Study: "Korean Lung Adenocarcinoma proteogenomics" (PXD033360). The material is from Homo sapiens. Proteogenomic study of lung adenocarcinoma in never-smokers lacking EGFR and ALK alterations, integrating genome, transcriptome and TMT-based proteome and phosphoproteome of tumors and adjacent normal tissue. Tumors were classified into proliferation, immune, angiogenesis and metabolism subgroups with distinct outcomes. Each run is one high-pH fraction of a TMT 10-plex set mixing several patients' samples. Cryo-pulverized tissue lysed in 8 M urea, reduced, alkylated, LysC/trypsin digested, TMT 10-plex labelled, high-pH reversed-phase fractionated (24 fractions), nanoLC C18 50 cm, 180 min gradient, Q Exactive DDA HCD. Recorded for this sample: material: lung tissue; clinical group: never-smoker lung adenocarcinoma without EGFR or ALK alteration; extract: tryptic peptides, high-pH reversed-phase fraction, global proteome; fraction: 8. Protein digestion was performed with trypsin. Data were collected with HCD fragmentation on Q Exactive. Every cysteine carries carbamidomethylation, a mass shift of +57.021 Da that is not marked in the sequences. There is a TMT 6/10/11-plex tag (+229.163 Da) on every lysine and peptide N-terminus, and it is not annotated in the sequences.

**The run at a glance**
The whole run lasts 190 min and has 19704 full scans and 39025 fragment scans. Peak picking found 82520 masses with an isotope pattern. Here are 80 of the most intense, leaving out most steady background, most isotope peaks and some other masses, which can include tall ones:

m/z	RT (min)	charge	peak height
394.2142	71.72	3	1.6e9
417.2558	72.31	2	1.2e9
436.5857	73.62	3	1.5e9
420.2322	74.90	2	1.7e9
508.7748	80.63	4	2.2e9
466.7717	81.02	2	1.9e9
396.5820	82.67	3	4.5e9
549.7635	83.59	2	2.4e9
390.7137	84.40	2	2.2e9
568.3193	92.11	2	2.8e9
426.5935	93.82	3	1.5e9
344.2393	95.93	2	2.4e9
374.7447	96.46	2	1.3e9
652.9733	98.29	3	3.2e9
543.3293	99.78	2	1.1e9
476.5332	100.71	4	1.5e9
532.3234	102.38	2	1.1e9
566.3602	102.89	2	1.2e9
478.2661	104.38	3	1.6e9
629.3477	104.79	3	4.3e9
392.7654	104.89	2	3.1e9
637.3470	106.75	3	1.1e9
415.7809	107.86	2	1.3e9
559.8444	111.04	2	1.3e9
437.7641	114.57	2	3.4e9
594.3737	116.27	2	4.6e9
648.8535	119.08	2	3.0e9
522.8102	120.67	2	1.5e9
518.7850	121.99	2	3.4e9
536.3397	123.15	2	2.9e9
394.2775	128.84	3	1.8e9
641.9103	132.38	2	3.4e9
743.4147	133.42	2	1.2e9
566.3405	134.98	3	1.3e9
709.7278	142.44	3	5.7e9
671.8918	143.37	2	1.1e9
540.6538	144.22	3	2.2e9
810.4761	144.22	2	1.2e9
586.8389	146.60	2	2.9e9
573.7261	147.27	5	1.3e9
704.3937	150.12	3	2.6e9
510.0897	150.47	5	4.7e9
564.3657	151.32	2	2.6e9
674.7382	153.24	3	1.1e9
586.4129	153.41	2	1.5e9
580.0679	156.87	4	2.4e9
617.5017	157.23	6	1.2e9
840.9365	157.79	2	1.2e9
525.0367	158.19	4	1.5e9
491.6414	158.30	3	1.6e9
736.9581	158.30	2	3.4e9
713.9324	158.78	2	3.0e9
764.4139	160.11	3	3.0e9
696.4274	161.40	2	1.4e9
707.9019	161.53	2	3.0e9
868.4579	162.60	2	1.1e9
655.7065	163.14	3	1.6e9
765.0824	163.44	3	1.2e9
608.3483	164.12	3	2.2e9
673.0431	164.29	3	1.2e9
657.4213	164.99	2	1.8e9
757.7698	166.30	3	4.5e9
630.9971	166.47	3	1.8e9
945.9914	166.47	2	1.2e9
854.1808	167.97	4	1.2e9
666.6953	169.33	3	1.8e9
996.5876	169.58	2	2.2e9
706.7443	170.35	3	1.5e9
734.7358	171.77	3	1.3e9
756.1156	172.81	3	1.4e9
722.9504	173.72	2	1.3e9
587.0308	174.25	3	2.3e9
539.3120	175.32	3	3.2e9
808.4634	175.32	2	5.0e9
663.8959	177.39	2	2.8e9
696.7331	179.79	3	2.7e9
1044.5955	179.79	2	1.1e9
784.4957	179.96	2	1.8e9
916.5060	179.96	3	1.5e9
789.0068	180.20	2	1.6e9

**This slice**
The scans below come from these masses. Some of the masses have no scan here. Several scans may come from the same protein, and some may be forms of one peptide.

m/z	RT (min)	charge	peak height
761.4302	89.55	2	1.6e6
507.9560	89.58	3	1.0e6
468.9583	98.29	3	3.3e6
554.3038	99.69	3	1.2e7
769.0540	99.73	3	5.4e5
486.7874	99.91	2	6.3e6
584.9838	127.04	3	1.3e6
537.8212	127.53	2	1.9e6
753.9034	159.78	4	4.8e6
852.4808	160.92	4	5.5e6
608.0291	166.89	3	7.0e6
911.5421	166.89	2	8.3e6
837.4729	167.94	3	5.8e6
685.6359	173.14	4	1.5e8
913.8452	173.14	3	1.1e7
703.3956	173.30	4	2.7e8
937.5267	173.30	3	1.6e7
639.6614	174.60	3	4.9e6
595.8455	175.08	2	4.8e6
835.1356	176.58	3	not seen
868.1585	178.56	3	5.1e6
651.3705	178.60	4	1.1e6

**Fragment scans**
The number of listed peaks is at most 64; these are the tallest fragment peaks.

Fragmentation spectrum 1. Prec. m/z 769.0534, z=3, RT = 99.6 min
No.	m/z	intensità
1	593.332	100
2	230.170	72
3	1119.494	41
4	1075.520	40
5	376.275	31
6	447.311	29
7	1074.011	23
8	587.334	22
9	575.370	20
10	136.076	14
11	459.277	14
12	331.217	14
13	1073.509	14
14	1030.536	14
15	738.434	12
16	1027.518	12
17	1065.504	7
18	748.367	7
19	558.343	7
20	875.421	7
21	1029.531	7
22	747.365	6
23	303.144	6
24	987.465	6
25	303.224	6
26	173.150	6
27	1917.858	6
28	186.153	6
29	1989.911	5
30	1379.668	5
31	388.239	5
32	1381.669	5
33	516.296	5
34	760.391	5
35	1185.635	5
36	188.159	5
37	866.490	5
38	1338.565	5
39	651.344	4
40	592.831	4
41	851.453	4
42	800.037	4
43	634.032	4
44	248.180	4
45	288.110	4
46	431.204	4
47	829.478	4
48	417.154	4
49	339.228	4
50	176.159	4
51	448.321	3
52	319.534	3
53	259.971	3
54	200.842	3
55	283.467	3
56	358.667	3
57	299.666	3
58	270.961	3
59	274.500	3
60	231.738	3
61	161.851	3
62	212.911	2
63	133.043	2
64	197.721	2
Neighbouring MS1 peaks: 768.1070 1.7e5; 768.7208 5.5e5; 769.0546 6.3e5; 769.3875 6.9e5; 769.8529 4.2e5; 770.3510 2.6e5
Peptide call: TGAGACQEDYRQYQAK at M+1 0.99
Protein: GTPase IMAP family member 5 (GIMAP5, Q96F15)
Peak labels: immonium C(cam) (133.043), immonium Y (136.076), whole tag (230.170), a1 (303.224), b1 (331.217), y1 (376.275), b2 (388.239), int GACQ (417.154), y2 (447.311), b3 (459.277), b4 (516.296), y3-NH3 (558.343), y3 (575.370), b5 (587.334), y7 2+ (593.332), y4 (738.434), b6 (747.365), b6 M+1 (748.367), y5 (866.490), b7 (875.421), y15 2+ (987.465), b9 (1119.494)

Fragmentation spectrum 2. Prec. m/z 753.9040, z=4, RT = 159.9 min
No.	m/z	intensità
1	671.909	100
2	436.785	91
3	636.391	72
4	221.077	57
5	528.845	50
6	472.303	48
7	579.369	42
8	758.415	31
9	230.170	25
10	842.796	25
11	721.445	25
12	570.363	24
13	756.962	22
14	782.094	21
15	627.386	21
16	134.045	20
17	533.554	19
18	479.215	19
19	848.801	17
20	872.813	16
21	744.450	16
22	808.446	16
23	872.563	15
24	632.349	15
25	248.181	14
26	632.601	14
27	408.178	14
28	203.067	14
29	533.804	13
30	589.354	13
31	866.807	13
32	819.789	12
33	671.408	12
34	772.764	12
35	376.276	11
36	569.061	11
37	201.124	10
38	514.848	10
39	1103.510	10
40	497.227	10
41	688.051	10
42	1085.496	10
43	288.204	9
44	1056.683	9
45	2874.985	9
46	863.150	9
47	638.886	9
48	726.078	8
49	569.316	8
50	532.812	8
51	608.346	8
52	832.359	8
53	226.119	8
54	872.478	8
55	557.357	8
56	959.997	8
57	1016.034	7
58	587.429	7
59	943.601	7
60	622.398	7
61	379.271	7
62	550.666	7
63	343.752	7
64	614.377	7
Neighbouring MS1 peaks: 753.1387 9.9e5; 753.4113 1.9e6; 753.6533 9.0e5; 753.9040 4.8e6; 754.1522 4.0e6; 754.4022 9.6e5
Peptide call: KVADALTNAVAHVDDM[+15.9949]PNALSALSD 0.80; KVADALTNAVAHVDDMP[+15.9949]NALSALSD 0.10
Positional isomers that this scan does not fully resolve.
Protein: Hemoglobin subunit alpha (HBA1, P69905) (or a close relative)
Peak labels, assuming the first: y1 (134.045), int LS (201.124), y2-H2O (203.067), y2 (221.077), whole tag (230.170), b2 2+ (343.752), b3 2+ (379.271), b4 2+ (436.785), b5 2+ (472.303), b6 2+ (528.845), b12 3+ (550.666), b7-H2O 2+ (570.363), b7 2+ (579.369), b1 (587.429), b8-H2O 2+ (627.386), b8 2+ (636.391), b9 2+ (671.909), b10 2+ (721.445), b11 2+ (756.962), b4 (872.563), b5 (943.601), b6 (1056.683)

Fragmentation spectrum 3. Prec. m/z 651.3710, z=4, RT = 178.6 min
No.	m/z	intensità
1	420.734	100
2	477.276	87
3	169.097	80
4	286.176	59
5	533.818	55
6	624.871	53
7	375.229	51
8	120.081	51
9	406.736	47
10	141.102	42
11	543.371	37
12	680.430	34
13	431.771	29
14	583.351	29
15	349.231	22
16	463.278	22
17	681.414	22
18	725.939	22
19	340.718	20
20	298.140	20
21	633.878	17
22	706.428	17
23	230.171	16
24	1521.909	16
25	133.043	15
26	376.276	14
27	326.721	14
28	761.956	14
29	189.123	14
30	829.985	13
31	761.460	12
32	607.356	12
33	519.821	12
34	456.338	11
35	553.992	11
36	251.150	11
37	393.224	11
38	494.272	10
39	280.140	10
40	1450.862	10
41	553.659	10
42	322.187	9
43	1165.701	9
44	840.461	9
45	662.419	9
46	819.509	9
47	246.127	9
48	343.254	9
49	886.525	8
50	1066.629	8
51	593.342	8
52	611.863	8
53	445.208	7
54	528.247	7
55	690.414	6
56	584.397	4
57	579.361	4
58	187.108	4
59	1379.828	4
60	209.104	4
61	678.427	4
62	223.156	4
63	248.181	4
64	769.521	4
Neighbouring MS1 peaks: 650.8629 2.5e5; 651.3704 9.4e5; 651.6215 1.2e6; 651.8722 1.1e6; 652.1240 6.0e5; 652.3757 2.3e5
Peptide call: LLSHCLLVTLAAHLPAEFTPAV 0.99
Protein: Hemoglobin subunit alpha (HBA1, P69905) (or a close relative)
Peak labels: immonium F (120.081), immonium C(cam) (133.043), int PA-CO (141.102), int PA (169.097), y2 (189.123), int AH (209.104), int HL-CO (223.156), whole tag (230.171), int HL (251.150), int AAH (280.140), y3 (286.176), int PAE (298.140), int AHL (322.187), b4 2+ (340.718), b1 (343.254), int LAAH (393.224), b5 2+ (420.734), int PAEF (445.208), b2 (456.338), b6 2+ (477.276), b7 2+ (533.818), b3 (543.371), b13 3+ (553.659), b13 3+ M+1 (553.992), b8 2+ (583.351), b9-H2O 2+ (624.871), b9 2+ (633.878), b4-H2O (662.419), b4 (680.430), b10-H2O 2+ (681.414), b10 2+ (690.414), b11 2+ (725.939), b12 2+ (761.460), b12 2+ M+1 (761.956), b13 2+ (829.985), b5 (840.461), b14 2+ (886.525), b7 (1066.629), b8 (1165.701), b10 (1379.828), b11 (1450.862), b12 (1521.909)

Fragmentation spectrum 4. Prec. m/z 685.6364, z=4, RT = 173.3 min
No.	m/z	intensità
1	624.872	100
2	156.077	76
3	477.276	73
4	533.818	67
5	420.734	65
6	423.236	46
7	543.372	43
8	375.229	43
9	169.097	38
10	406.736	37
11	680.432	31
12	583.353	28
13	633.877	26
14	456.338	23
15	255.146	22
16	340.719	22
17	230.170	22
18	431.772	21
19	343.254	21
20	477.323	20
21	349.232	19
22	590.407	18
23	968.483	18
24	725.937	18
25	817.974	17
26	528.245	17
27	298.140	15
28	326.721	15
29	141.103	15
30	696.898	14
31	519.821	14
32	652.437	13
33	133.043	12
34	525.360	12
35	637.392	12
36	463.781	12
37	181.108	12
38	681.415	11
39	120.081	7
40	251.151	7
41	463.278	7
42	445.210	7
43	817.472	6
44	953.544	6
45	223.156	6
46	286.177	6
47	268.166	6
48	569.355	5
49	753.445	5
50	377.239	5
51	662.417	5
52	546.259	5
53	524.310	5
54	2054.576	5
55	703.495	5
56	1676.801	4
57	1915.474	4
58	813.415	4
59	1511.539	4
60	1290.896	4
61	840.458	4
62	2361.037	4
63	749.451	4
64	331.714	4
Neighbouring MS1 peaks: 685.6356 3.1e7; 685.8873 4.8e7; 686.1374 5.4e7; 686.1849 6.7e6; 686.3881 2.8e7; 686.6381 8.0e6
Relative to scan 3, this peptide measures about 137.06 Da heavier. The peaks in common include scan 3's b4 2+, b5, b5 2+, b6 2+, b7 2+, b8 2+, b9 2+ and b11 2+. Shifted by that mass: that scan's y3 to 423.236 (y4 here).
Peptide call: LLSHCLLVTLAAHLPAEFTPAVH 0.99
Protein: Hemoglobin subunit alpha (HBA1, P69905) (or a close relative)
Peak labels: immonium F (120.081), immonium C(cam) (133.043), int PA-CO (141.103), y1 (156.077), int PA (169.097), int HL-CO (223.156), whole tag (230.170), int HL (251.151), y2 (255.146), int PAV (268.166), int TLA (286.177), int PAE (298.140), b4-H2O 2+ (331.714), b4 2+ (340.719), b1 (343.254), b5 2+ (420.734), y4 (423.236), int PAEF (445.210), b2 (456.338), b6 2+ (477.276), b3-H2O (525.360), b7 2+ (533.818), b3 (543.372), int PAEFT (546.259), b8 2+ (583.353), b9-H2O 2+ (624.872), b9 2+ (633.877), a4 (652.437), b4-H2O (662.417), b4 (680.432), b10-H2O 2+ (681.415), b11 2+ (725.937), b5 (840.458), b6 (953.544), y9 (968.483)

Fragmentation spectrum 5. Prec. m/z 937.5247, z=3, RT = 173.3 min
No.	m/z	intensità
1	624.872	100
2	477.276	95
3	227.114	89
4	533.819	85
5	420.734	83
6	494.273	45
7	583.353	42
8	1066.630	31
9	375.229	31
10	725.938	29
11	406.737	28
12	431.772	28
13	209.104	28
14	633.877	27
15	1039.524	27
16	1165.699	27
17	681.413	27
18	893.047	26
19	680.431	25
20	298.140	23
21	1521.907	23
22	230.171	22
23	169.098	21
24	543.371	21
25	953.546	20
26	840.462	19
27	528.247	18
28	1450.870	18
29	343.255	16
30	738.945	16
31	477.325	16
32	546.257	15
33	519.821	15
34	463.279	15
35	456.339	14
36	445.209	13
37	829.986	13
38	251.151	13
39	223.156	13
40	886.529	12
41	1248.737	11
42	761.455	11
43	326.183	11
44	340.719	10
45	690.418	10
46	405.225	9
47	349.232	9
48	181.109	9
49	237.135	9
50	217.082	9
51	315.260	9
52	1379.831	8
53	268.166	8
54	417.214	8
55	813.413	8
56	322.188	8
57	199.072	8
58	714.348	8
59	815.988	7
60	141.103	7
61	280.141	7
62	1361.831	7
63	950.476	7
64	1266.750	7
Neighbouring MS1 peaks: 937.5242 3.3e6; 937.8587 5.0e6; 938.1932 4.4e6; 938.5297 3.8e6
Compared with scan 4, this peptide measures about 71.04 Da heavier. Shared peaks include that scan's b5, b5 2+, b6, b6 2+, b7 2+, b8 2+, b9 2+ and b11 2+. Shifted by that mass: that scan's y1 to 227.114 (y2 here), y2 to 326.183 (y3 here), y4 to 494.273 (y5 here), y9 to 1039.524 (y10 here).
Peptide call: LLSHCLLVTLAAHLPAEFTPAVHA 0.99
Protein: Hemoglobin subunit alpha (HBA1, P69905) (or a close relative)
Peak labels: int PA-CO (141.103), int PA (169.098), y2-H2O (209.104), int HL-CO (223.156), y2 (227.114), whole tag (230.171), int VH (237.135), int HL (251.151), int PAV (268.166), int AAH (280.141), int PAE (298.140), a1 (315.260), int AHL (322.188), y3 (326.183), b4 2+ (340.719), b1 (343.255), int PAVH (405.225), int FTPA (417.214), b5 2+ (420.734), int PAEF (445.209), b2 (456.339), b6 2+ (477.276), y5 (494.273), b7 2+ (533.819), b3 (543.371), int PAEFT (546.257), b8 2+ (583.353), b9-H2O 2+ (624.872), b9 2+ (633.877), b4 (680.431), b10-H2O 2+ (681.413), b10 2+ (690.418), b11 2+ (725.938), b12 2+ (761.455), b13 2+ (829.986), b5 (840.462), b14 2+ (886.529), b6 (953.546), y10 (1039.524), b7 (1066.630), b8 (1165.699), b9-H2O (1248.737), b9 (1266.750), b10-H2O (1361.831), b10 (1379.831), b11 (1450.870), b12 (1521.907)

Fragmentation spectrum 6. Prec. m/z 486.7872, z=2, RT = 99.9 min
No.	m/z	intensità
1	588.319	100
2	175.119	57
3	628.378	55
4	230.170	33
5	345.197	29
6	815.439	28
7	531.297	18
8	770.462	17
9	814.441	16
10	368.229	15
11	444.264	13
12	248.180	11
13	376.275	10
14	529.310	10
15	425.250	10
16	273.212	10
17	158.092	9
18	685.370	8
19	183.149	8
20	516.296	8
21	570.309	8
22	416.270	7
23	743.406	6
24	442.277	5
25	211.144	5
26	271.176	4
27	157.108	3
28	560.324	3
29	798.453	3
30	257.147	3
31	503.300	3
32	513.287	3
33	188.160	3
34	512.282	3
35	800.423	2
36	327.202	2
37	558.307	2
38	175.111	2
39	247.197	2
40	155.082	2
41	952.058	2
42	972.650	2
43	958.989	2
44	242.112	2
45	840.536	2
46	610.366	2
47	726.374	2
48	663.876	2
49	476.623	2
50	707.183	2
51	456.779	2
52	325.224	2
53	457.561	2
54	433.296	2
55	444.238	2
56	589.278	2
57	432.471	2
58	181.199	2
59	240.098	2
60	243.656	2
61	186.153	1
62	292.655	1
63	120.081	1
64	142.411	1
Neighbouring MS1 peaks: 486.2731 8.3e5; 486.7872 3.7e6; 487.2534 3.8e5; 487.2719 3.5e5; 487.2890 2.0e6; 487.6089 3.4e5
Peptide call: DVSGPLR 0.99
Protein: Na(+)/H(+) exchange regulatory cofactor NHE-RF2 (NHERF2, Q15599)
Peak labels: int GP (155.082), y1-H2O (157.108), y1-NH3 (158.092), y1 (175.119), int PL-CO (183.149), int PL (211.144), whole tag (230.170), int SGP (242.112), y2-NH3 (271.176), b1 (345.197), y3-NH3 (368.229), a2 (416.270), y4-NH3 (425.250), y4 (442.277), b2 (444.264), a3 (503.300), y5-NH3 (512.282), b3-H2O (513.287), y5 (529.310), b3 (531.297), a4 (560.324), b4-H2O (570.309), b4 (588.319), y6-H2O (610.366), y6 (628.378), b5 (685.370), a6 (770.462), b6 (798.453)

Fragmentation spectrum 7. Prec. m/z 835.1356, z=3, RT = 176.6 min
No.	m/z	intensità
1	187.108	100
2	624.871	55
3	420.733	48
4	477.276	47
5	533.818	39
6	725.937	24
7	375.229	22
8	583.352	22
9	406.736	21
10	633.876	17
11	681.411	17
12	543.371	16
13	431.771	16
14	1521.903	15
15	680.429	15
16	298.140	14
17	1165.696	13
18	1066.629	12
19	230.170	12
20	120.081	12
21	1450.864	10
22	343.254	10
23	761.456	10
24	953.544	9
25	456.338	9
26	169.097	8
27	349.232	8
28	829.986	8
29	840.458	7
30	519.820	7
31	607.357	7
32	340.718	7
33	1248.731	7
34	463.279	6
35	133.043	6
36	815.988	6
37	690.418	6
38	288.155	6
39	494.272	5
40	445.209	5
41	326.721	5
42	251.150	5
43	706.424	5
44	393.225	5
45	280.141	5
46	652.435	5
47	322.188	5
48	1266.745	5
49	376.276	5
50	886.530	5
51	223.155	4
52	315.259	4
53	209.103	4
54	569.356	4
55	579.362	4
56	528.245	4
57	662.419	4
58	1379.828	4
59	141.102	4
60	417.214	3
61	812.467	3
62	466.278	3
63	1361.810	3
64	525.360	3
Against scan 3, the neutral mass is about 99.07 Da lighter. Shared peaks include scan 3's b10, b10 2+, b11, b11 2+, b12, b12 2+, b13 2+ and b14 2+. Moved by the same mass: scan 3's y3 to 187.108 (y2 here).
Peptide call: LLSHCLLVTLAAHLPAEFTPA 0.99
Protein: Hemoglobin subunit alpha (HBA1, P69905) (or a close relative)
Peak labels: immonium F (120.081), immonium C(cam) (133.043), y2-H2O (169.097), y2 (187.108), int AH (209.103), int HL-CO (223.155), whole tag (230.170), int HL (251.150), int AAH (280.141), y3 (288.155), int PAE (298.140), a1 (315.259), int AHL (322.188), b4 2+ (340.718), b1 (343.254), int LAAH (393.225), y4-H2O (417.214), b5 2+ (420.733), int PAEF (445.209), b2 (456.338), b6 2+ (477.276), b3-H2O (525.360), b7 2+ (533.818), b3 (543.371), b8 2+ (583.352), b9-H2O 2+ (624.871), b9 2+ (633.876), a4 (652.435), b4-H2O (662.419), b4 (680.429), b10-H2O 2+ (681.411), b10 2+ (690.418), b11 2+ (725.937), b12 2+ (761.456), a5 (812.467), b13 2+ (829.986), b5 (840.458), b14 2+ (886.530), b6 (953.544), b7 (1066.629), b8 (1165.696), b9-H2O (1248.731), b9 (1266.745), b10-H2O (1361.810), b10 (1379.828), b11 (1450.864), b12 (1521.903)

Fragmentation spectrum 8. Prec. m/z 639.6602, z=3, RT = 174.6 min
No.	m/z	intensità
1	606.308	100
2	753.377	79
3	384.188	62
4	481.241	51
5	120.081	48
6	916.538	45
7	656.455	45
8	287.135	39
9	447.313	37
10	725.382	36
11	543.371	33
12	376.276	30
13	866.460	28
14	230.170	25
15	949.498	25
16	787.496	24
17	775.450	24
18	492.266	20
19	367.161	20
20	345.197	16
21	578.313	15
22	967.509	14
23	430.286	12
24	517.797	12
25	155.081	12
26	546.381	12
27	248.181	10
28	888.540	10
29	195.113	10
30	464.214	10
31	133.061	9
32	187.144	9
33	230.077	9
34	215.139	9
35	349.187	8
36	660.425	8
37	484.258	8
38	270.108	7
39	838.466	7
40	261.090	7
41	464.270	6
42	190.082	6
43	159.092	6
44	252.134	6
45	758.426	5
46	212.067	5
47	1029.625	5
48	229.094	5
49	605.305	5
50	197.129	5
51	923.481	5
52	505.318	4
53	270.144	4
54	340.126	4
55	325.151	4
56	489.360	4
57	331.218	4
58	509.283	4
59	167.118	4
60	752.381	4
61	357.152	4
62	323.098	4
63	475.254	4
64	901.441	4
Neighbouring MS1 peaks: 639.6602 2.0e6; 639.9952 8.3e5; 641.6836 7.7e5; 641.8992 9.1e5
Peptide call: DFNFLTLNNQPPPGN 0.99
Protein: Interferon-induced GTP-binding protein Mx2 (MX2, P20592)
Peak labels: immonium F (120.081), y1 (133.061), int PG (155.081), int PP-CO (167.118), int LT-CO (187.144), y2 (190.082), int PP (195.113), int LT-H2O (197.129), int LT (215.139), int NN (229.094), whole tag (230.170), int PPG (252.134), y3-NH3 (270.108), y3 (287.135), b1 (345.197), int PPPG (349.187), int NNQ (357.152), y4-NH3 (367.161), y4 (384.188), y5-NH3 (464.214), a2 (464.270), y5 (481.241), b2 (492.266), a3 (578.313), b3 (606.308), a4 (725.382), b4 (753.377), a5 (838.466), b5 (866.460), b6-H2O (949.498), b6 (967.509)

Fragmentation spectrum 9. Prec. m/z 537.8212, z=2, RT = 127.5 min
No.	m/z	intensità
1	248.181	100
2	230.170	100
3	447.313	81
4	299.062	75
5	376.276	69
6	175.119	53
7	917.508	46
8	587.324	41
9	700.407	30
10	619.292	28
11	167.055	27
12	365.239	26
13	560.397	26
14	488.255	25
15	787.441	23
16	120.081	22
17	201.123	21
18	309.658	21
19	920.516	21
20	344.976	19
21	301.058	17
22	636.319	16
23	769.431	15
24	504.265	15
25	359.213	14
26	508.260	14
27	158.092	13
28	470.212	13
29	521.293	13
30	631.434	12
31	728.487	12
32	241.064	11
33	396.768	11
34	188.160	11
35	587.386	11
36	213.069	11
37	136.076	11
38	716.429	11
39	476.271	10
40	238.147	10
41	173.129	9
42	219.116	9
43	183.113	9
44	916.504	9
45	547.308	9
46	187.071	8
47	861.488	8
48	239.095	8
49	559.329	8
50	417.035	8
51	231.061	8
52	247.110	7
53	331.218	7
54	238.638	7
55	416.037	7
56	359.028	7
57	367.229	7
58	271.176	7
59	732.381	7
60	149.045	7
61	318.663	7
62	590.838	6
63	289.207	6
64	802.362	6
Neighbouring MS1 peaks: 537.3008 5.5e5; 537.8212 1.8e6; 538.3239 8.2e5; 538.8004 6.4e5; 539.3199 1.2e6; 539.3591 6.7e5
Peptide call: EEVLSLR 0.99
Protein: Conserved oligomeric Golgi complex subunit 2 (COG2, Q14746)
Peak labels: y1-NH3 (158.092), y1 (175.119), whole tag (230.170), y2-NH3 (271.176), a1 (331.218), b1 (359.213), b2 (488.255), a3 (559.329), b3 (587.324), y5 (587.386), b4 (700.407), y6 (716.429), b5-H2O (769.431), b5 (787.441)
Probably mixed in: QYDIDDAIAK (3+, m/z 537.30): y1 (376.276), y2 (447.313), b2 (521.293), y3 (560.397), y4 (631.434), b3 (636.319), y6 (861.488)

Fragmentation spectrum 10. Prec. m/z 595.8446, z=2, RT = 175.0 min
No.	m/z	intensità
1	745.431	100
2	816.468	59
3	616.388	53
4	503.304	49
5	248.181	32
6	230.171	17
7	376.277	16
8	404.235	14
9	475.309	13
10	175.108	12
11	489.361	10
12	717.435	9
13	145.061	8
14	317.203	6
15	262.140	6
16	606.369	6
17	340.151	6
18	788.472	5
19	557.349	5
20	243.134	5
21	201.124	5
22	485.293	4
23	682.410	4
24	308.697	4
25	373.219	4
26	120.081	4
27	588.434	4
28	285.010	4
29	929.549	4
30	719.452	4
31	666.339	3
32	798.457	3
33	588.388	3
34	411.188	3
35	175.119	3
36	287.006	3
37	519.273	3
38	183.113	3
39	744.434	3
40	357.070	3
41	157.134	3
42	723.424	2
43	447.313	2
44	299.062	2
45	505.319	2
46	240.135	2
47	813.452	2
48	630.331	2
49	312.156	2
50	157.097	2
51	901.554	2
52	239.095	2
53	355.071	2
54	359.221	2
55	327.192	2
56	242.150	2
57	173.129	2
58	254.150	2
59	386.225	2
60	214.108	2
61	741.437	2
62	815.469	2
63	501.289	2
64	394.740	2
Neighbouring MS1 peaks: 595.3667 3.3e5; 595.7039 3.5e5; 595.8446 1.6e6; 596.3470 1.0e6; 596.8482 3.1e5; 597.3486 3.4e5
Peptide call: SSVLEALSGV 0.99
Protein: Interferon-induced GTP-binding protein Mx2 (MX2, P20592) (or a close relative)
Peak labels: int SG (145.061), y2-H2O (157.097), int LS-CO (173.129), y2 (175.108), int LS-H2O (183.113), int LS (201.124), whole tag (230.171), int LE (243.134), y3 (262.140), b1 (317.203), b2-H2O (386.225), b2 (404.235), a3 (475.309), b3-H2O (485.293), b3 (503.304), b4 (616.388), a5 (717.435), b5 (745.431), a6 (788.472), b6-H2O (798.457), b6 (816.468), a7 (901.554), b7 (929.549)

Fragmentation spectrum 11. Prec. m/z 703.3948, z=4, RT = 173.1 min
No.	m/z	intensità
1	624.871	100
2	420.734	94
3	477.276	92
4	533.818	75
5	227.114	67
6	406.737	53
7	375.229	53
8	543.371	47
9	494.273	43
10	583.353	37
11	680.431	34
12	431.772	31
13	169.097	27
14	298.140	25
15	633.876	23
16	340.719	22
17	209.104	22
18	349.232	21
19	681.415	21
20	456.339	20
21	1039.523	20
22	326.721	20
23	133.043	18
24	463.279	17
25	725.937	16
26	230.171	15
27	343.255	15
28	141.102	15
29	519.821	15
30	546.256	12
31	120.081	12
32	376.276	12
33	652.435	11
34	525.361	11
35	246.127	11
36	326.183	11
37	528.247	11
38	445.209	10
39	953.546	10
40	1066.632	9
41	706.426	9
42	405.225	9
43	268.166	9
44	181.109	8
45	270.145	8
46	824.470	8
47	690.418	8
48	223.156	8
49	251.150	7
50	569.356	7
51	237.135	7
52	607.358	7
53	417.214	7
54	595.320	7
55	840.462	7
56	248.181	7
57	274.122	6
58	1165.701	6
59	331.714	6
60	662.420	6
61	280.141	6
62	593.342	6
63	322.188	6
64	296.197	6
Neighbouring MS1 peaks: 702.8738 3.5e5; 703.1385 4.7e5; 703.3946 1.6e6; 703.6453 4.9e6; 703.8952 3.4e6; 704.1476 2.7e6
The same neutral mass as scan 5, in a different charge state and at about the same time. Shared peaks include that scan's b8 2+, b9 2+, b10 2+, b11 2+, y2, y3, y5 and y10.
Peptide call: LLSHCLLVTLAAHLPAEFTPAVHA 0.99
Protein: Hemoglobin subunit alpha (HBA1, P69905) (or a close relative)
Peak labels: immonium F (120.081), immonium C(cam) (133.043), int PA-CO (141.102), int PA (169.097), y2-H2O (209.104), int HL-CO (223.156), y2 (227.114), whole tag (230.171), int VH (237.135), int CL-CO (246.127), int HL (251.150), int PAV (268.166), int TPA (270.145), int CL (274.122), int AAH (280.141), int PAE (298.140), int AHL (322.188), y3 (326.183), b4-H2O 2+ (331.714), b4 2+ (340.719), b1 (343.255), int PAVH (405.225), int FTPA (417.214), b5 2+ (420.734), int PAEF (445.209), b2 (456.339), b6 2+ (477.276), y5 (494.273), b3-H2O (525.361), b7 2+ (533.818), b3 (543.371), int PAEFT (546.256), b8 2+ (583.353), y6 (595.320), b9-H2O 2+ (624.871), b9 2+ (633.876), a4 (652.435), b4-H2O (662.420), b4 (680.431), b10-H2O 2+ (681.415), b10 2+ (690.418), b11 2+ (725.937), b5 (840.462), b6 (953.546), y10 (1039.523), b7 (1066.632), b8 (1165.701)

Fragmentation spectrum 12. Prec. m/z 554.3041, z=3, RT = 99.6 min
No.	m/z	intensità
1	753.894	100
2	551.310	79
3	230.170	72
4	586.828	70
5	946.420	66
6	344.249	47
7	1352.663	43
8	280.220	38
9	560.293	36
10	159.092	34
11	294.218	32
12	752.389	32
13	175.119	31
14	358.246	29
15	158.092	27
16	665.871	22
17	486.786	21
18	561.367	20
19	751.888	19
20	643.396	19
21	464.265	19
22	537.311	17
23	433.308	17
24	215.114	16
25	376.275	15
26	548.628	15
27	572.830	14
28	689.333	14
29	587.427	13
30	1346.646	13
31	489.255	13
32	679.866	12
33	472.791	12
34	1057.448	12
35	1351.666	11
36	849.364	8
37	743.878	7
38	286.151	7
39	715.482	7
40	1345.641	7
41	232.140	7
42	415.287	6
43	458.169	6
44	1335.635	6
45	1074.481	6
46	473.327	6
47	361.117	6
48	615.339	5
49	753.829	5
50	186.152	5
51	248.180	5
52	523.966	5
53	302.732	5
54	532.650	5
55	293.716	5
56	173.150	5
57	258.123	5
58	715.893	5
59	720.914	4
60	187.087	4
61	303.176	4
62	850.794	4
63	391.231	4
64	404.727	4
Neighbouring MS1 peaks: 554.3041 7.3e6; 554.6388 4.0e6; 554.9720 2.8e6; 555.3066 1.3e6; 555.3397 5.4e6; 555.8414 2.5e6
Peptide call: KQPCEAWAGR 0.99
Protein: Interferon-induced GTP-binding protein Mx2 (MX2, P20592)
Peak labels: y1-NH3 (158.092), immonium W (159.092), y1 (175.119), y2-NH3 (215.114), whole tag (230.170), y2 (232.140), int AW (258.123), y3-NH3 (286.151), b1 2+ (294.218), y3 (303.176), b2 2+ (358.246), int CEA (361.117), int PCEA (458.169), b4 2+ (486.786), y4 (489.255), p-NH3 3+ (548.628), b5 2+ (551.310), y5 (560.293), b6 2+ (586.828), b1 (587.427), b7 2+ (679.866), y6 (689.333), b2 (715.482), y7 (849.364), y8 (946.420), y9-NH3 (1057.448), y9 (1074.481)

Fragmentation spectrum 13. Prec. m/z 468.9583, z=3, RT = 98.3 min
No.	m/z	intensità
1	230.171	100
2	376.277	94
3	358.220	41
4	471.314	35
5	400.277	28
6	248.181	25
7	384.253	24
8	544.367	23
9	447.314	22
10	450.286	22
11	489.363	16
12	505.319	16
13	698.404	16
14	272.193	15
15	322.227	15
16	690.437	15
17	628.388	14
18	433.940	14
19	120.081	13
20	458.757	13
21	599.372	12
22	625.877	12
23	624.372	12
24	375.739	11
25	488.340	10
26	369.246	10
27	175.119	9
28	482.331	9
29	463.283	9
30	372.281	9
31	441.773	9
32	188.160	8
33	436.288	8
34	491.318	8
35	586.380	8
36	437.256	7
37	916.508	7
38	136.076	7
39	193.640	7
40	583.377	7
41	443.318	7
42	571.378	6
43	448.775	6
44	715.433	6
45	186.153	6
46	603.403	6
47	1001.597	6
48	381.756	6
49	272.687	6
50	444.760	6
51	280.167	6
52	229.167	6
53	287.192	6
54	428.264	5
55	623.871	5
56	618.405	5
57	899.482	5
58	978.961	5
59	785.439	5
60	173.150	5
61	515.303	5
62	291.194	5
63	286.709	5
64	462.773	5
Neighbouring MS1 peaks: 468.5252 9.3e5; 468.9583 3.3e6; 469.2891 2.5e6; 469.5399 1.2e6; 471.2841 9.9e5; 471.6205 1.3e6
Peptide call: RLTDSNLK 0.99
Protein: PHD finger protein 3 (PHF3, Q92576)
Peak labels: b1 2+ (193.640), whole tag (230.171), b4 2+ (358.220), y1 (376.277), b6 2+ (458.757), p-NH3 3+ (463.283), b2-NH3 (482.331), y2 (489.363), b7 2+ (515.303), b3-NH3 (583.377), y3-NH3 (586.380), y3 (603.403), y4 (690.437), b4-NH3 (698.404), b4 (715.433), b5-NH3 (785.439), b6-NH3 (899.482), b6 (916.508)

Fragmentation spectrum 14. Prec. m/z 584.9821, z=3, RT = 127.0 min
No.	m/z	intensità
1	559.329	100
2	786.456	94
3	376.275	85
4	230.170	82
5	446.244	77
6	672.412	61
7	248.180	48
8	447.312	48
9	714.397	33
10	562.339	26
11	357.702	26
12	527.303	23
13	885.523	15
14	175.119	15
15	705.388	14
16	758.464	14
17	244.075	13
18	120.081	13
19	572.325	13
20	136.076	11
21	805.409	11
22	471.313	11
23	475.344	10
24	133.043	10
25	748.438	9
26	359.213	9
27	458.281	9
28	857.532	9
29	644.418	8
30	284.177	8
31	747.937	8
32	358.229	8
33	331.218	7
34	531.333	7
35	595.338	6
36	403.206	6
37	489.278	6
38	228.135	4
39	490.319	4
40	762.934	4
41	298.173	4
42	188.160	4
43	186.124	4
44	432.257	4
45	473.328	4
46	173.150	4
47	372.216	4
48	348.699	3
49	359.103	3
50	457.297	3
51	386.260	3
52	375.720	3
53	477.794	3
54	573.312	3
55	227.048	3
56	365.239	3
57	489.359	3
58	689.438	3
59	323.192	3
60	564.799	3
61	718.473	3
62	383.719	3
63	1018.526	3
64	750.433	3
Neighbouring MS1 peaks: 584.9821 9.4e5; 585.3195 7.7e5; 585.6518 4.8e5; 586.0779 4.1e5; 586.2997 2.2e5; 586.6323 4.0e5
Peptide call: TDLLNVCM[+15.9949]NAK 0.99
Protein: Folate receptor gamma (FOLR3, P41439)
Peak labels: immonium C(cam) (133.043), int LN (228.135), whole tag (230.170), b1 (331.218), y1 (376.275), b2 (446.244), y2 (447.312), a3 (531.333), b3 (559.329), a4 (644.418), b4 (672.412), a5 (758.464), b5 (786.456), a6 (857.532), b6 (885.523)

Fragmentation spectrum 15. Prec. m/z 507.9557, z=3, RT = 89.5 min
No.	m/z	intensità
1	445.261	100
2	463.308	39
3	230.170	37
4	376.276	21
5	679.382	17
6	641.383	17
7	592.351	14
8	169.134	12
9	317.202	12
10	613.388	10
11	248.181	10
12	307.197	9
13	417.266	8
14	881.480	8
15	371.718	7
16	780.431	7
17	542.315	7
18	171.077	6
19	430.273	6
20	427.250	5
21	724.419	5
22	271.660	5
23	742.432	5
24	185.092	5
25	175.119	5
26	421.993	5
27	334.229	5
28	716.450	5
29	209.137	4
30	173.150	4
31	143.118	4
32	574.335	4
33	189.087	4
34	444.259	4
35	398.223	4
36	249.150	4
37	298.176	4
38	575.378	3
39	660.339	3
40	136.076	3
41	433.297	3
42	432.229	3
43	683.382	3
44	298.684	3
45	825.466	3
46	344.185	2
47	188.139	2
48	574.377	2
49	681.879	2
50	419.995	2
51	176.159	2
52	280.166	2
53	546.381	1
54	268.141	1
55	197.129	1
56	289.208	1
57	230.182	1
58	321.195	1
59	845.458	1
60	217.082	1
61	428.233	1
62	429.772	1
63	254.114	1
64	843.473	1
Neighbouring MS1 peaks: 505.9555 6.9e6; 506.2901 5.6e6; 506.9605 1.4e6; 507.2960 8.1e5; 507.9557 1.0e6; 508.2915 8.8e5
Peptide call: SQPVTTSESK 0.99
Protein: PHD finger protein 3 (PHF3, Q92576)
Peak labels: int PV-CO (169.134), int TS-H2O (171.077), int TS (189.087), int PV (197.129), int SE (217.082), whole tag (230.170), int PVT-H2O (280.166), a1 (289.208), int PVT (298.176), b1 (317.202), y1 (376.276), a2 (417.266), b2-H2O (427.250), b2-NH3 (428.233), b2 (445.261), y2 (463.308), b3 (542.315), y3-H2O (574.335), y3 (592.351), a4 (613.388), b4 (641.383), y4 (679.382), b5-H2O (724.419), b5 (742.432), y5 (780.431), b6-H2O (825.466), b6 (843.473), y6 (881.480)

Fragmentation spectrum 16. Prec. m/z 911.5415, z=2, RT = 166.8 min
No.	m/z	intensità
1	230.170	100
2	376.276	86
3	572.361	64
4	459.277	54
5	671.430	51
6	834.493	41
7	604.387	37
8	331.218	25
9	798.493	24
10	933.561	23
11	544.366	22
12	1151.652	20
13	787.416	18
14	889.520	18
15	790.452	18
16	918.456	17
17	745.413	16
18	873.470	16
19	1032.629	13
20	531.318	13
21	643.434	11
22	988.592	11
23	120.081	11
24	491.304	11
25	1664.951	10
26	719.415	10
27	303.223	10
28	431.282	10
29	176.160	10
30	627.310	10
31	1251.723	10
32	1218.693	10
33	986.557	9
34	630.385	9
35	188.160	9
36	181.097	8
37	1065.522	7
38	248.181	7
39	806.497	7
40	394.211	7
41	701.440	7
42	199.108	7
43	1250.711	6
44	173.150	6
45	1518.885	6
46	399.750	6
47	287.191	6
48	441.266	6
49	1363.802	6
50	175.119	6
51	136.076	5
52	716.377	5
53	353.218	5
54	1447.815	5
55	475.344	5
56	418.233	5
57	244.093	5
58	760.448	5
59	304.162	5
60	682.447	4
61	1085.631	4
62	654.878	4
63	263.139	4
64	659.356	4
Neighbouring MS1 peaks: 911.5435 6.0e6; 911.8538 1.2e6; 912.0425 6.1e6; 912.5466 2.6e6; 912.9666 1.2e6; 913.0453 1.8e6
Peptide call: TQLVYVVADLDK 0.99
Protein: Conserved oligomeric Golgi complex subunit 2 (COG2, Q14746)
Peak labels: immonium Y (136.076), whole tag (230.170), int VY (263.139), a1 (303.223), b1 (331.218), y1 (376.276), a2 (431.282), b2-H2O (441.266), b2 (459.277), y2 (491.304), a3 (544.366), b3 (572.361), y3 (604.387), a4 (643.434), b4 (671.430), y4 (719.415), y5 (790.452), a5 (806.497), b5 (834.493), y6 (889.520), b6 (933.561), y7 (988.592), b7 (1032.629), y8 (1151.652), b9 (1218.693), y9 (1250.711), y9 M+1 (1251.723), y10 (1363.802)

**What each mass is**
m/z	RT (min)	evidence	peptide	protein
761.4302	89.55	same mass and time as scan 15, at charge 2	SQPVTTSESK	PHF3
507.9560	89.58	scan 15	SQPVTTSESK	PHF3
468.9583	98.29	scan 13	RLTDSNLK	PHF3
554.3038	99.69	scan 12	KQPCEAWAGR	MX2
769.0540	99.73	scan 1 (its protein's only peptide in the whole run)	TGAGACQEDYRQYQAK at M+1	GIMAP5 (rests on one peptide)
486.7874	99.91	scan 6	DVSGPLR	NHERF2
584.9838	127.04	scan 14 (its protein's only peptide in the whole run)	TDLLNVCM[+15.9949]NAK	FOLR3 (rests on one peptide)
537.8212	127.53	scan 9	EEVLSLR	COG2
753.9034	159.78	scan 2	KVADALTNAVAHVDDM[+15.9949]PNALSALSD (site uncertain)	HBA1 (or a close relative)
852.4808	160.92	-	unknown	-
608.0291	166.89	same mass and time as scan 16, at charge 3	TQLVYVVADLDK	COG2
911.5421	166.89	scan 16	TQLVYVVADLDK	COG2
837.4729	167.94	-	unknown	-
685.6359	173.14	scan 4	LLSHCLLVTLAAHLPAEFTPAVH	HBA1 (or a close relative)
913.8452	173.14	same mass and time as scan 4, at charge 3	LLSHCLLVTLAAHLPAEFTPAVH	HBA1 (or a close relative)
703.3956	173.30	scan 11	LLSHCLLVTLAAHLPAEFTPAVHA	HBA1 (or a close relative)
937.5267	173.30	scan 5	LLSHCLLVTLAAHLPAEFTPAVHA	HBA1 (or a close relative)
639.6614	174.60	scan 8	DFNFLTLNNQPPPGN	MX2
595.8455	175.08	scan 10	SSVLEALSGV	MX2 (or a close relative)
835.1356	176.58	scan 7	LLSHCLLVTLAAHLPAEFTPA	HBA1 (or a close relative)
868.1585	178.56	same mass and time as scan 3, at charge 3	LLSHCLLVTLAAHLPAEFTPAV	HBA1 (or a close relative)
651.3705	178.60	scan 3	LLSHCLLVTLAAHLPAEFTPAV	HBA1 (or a close relative)

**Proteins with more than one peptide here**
- Scans 2, 3, 4, 5, 7 and 11: 5 peptides of Hemoglobin subunit alpha (HBA1, P69905). These scans cover residues 62-86 and 101-124 of its 142 residues.
- Scans 8, 10 and 12: 3 peptides of Interferon-induced GTP-binding protein Mx2 (MX2, P20592). These scans cover residues 62-76, 132-141 and 161-170 of its 715 residues. 1 of the peptides could also come from a close relative.
- Scans 9 and 16: 2 peptides of Conserved oligomeric Golgi complex subunit 2 (COG2, Q14746). These scans cover residues 97-103 and 511-522 of its 738 residues.
- Scans 13 and 15: 2 peptides of PHD finger protein 3 (PHF3, Q92576). These scans cover residues 942-949 and 1659-1668 of its 2039 residues.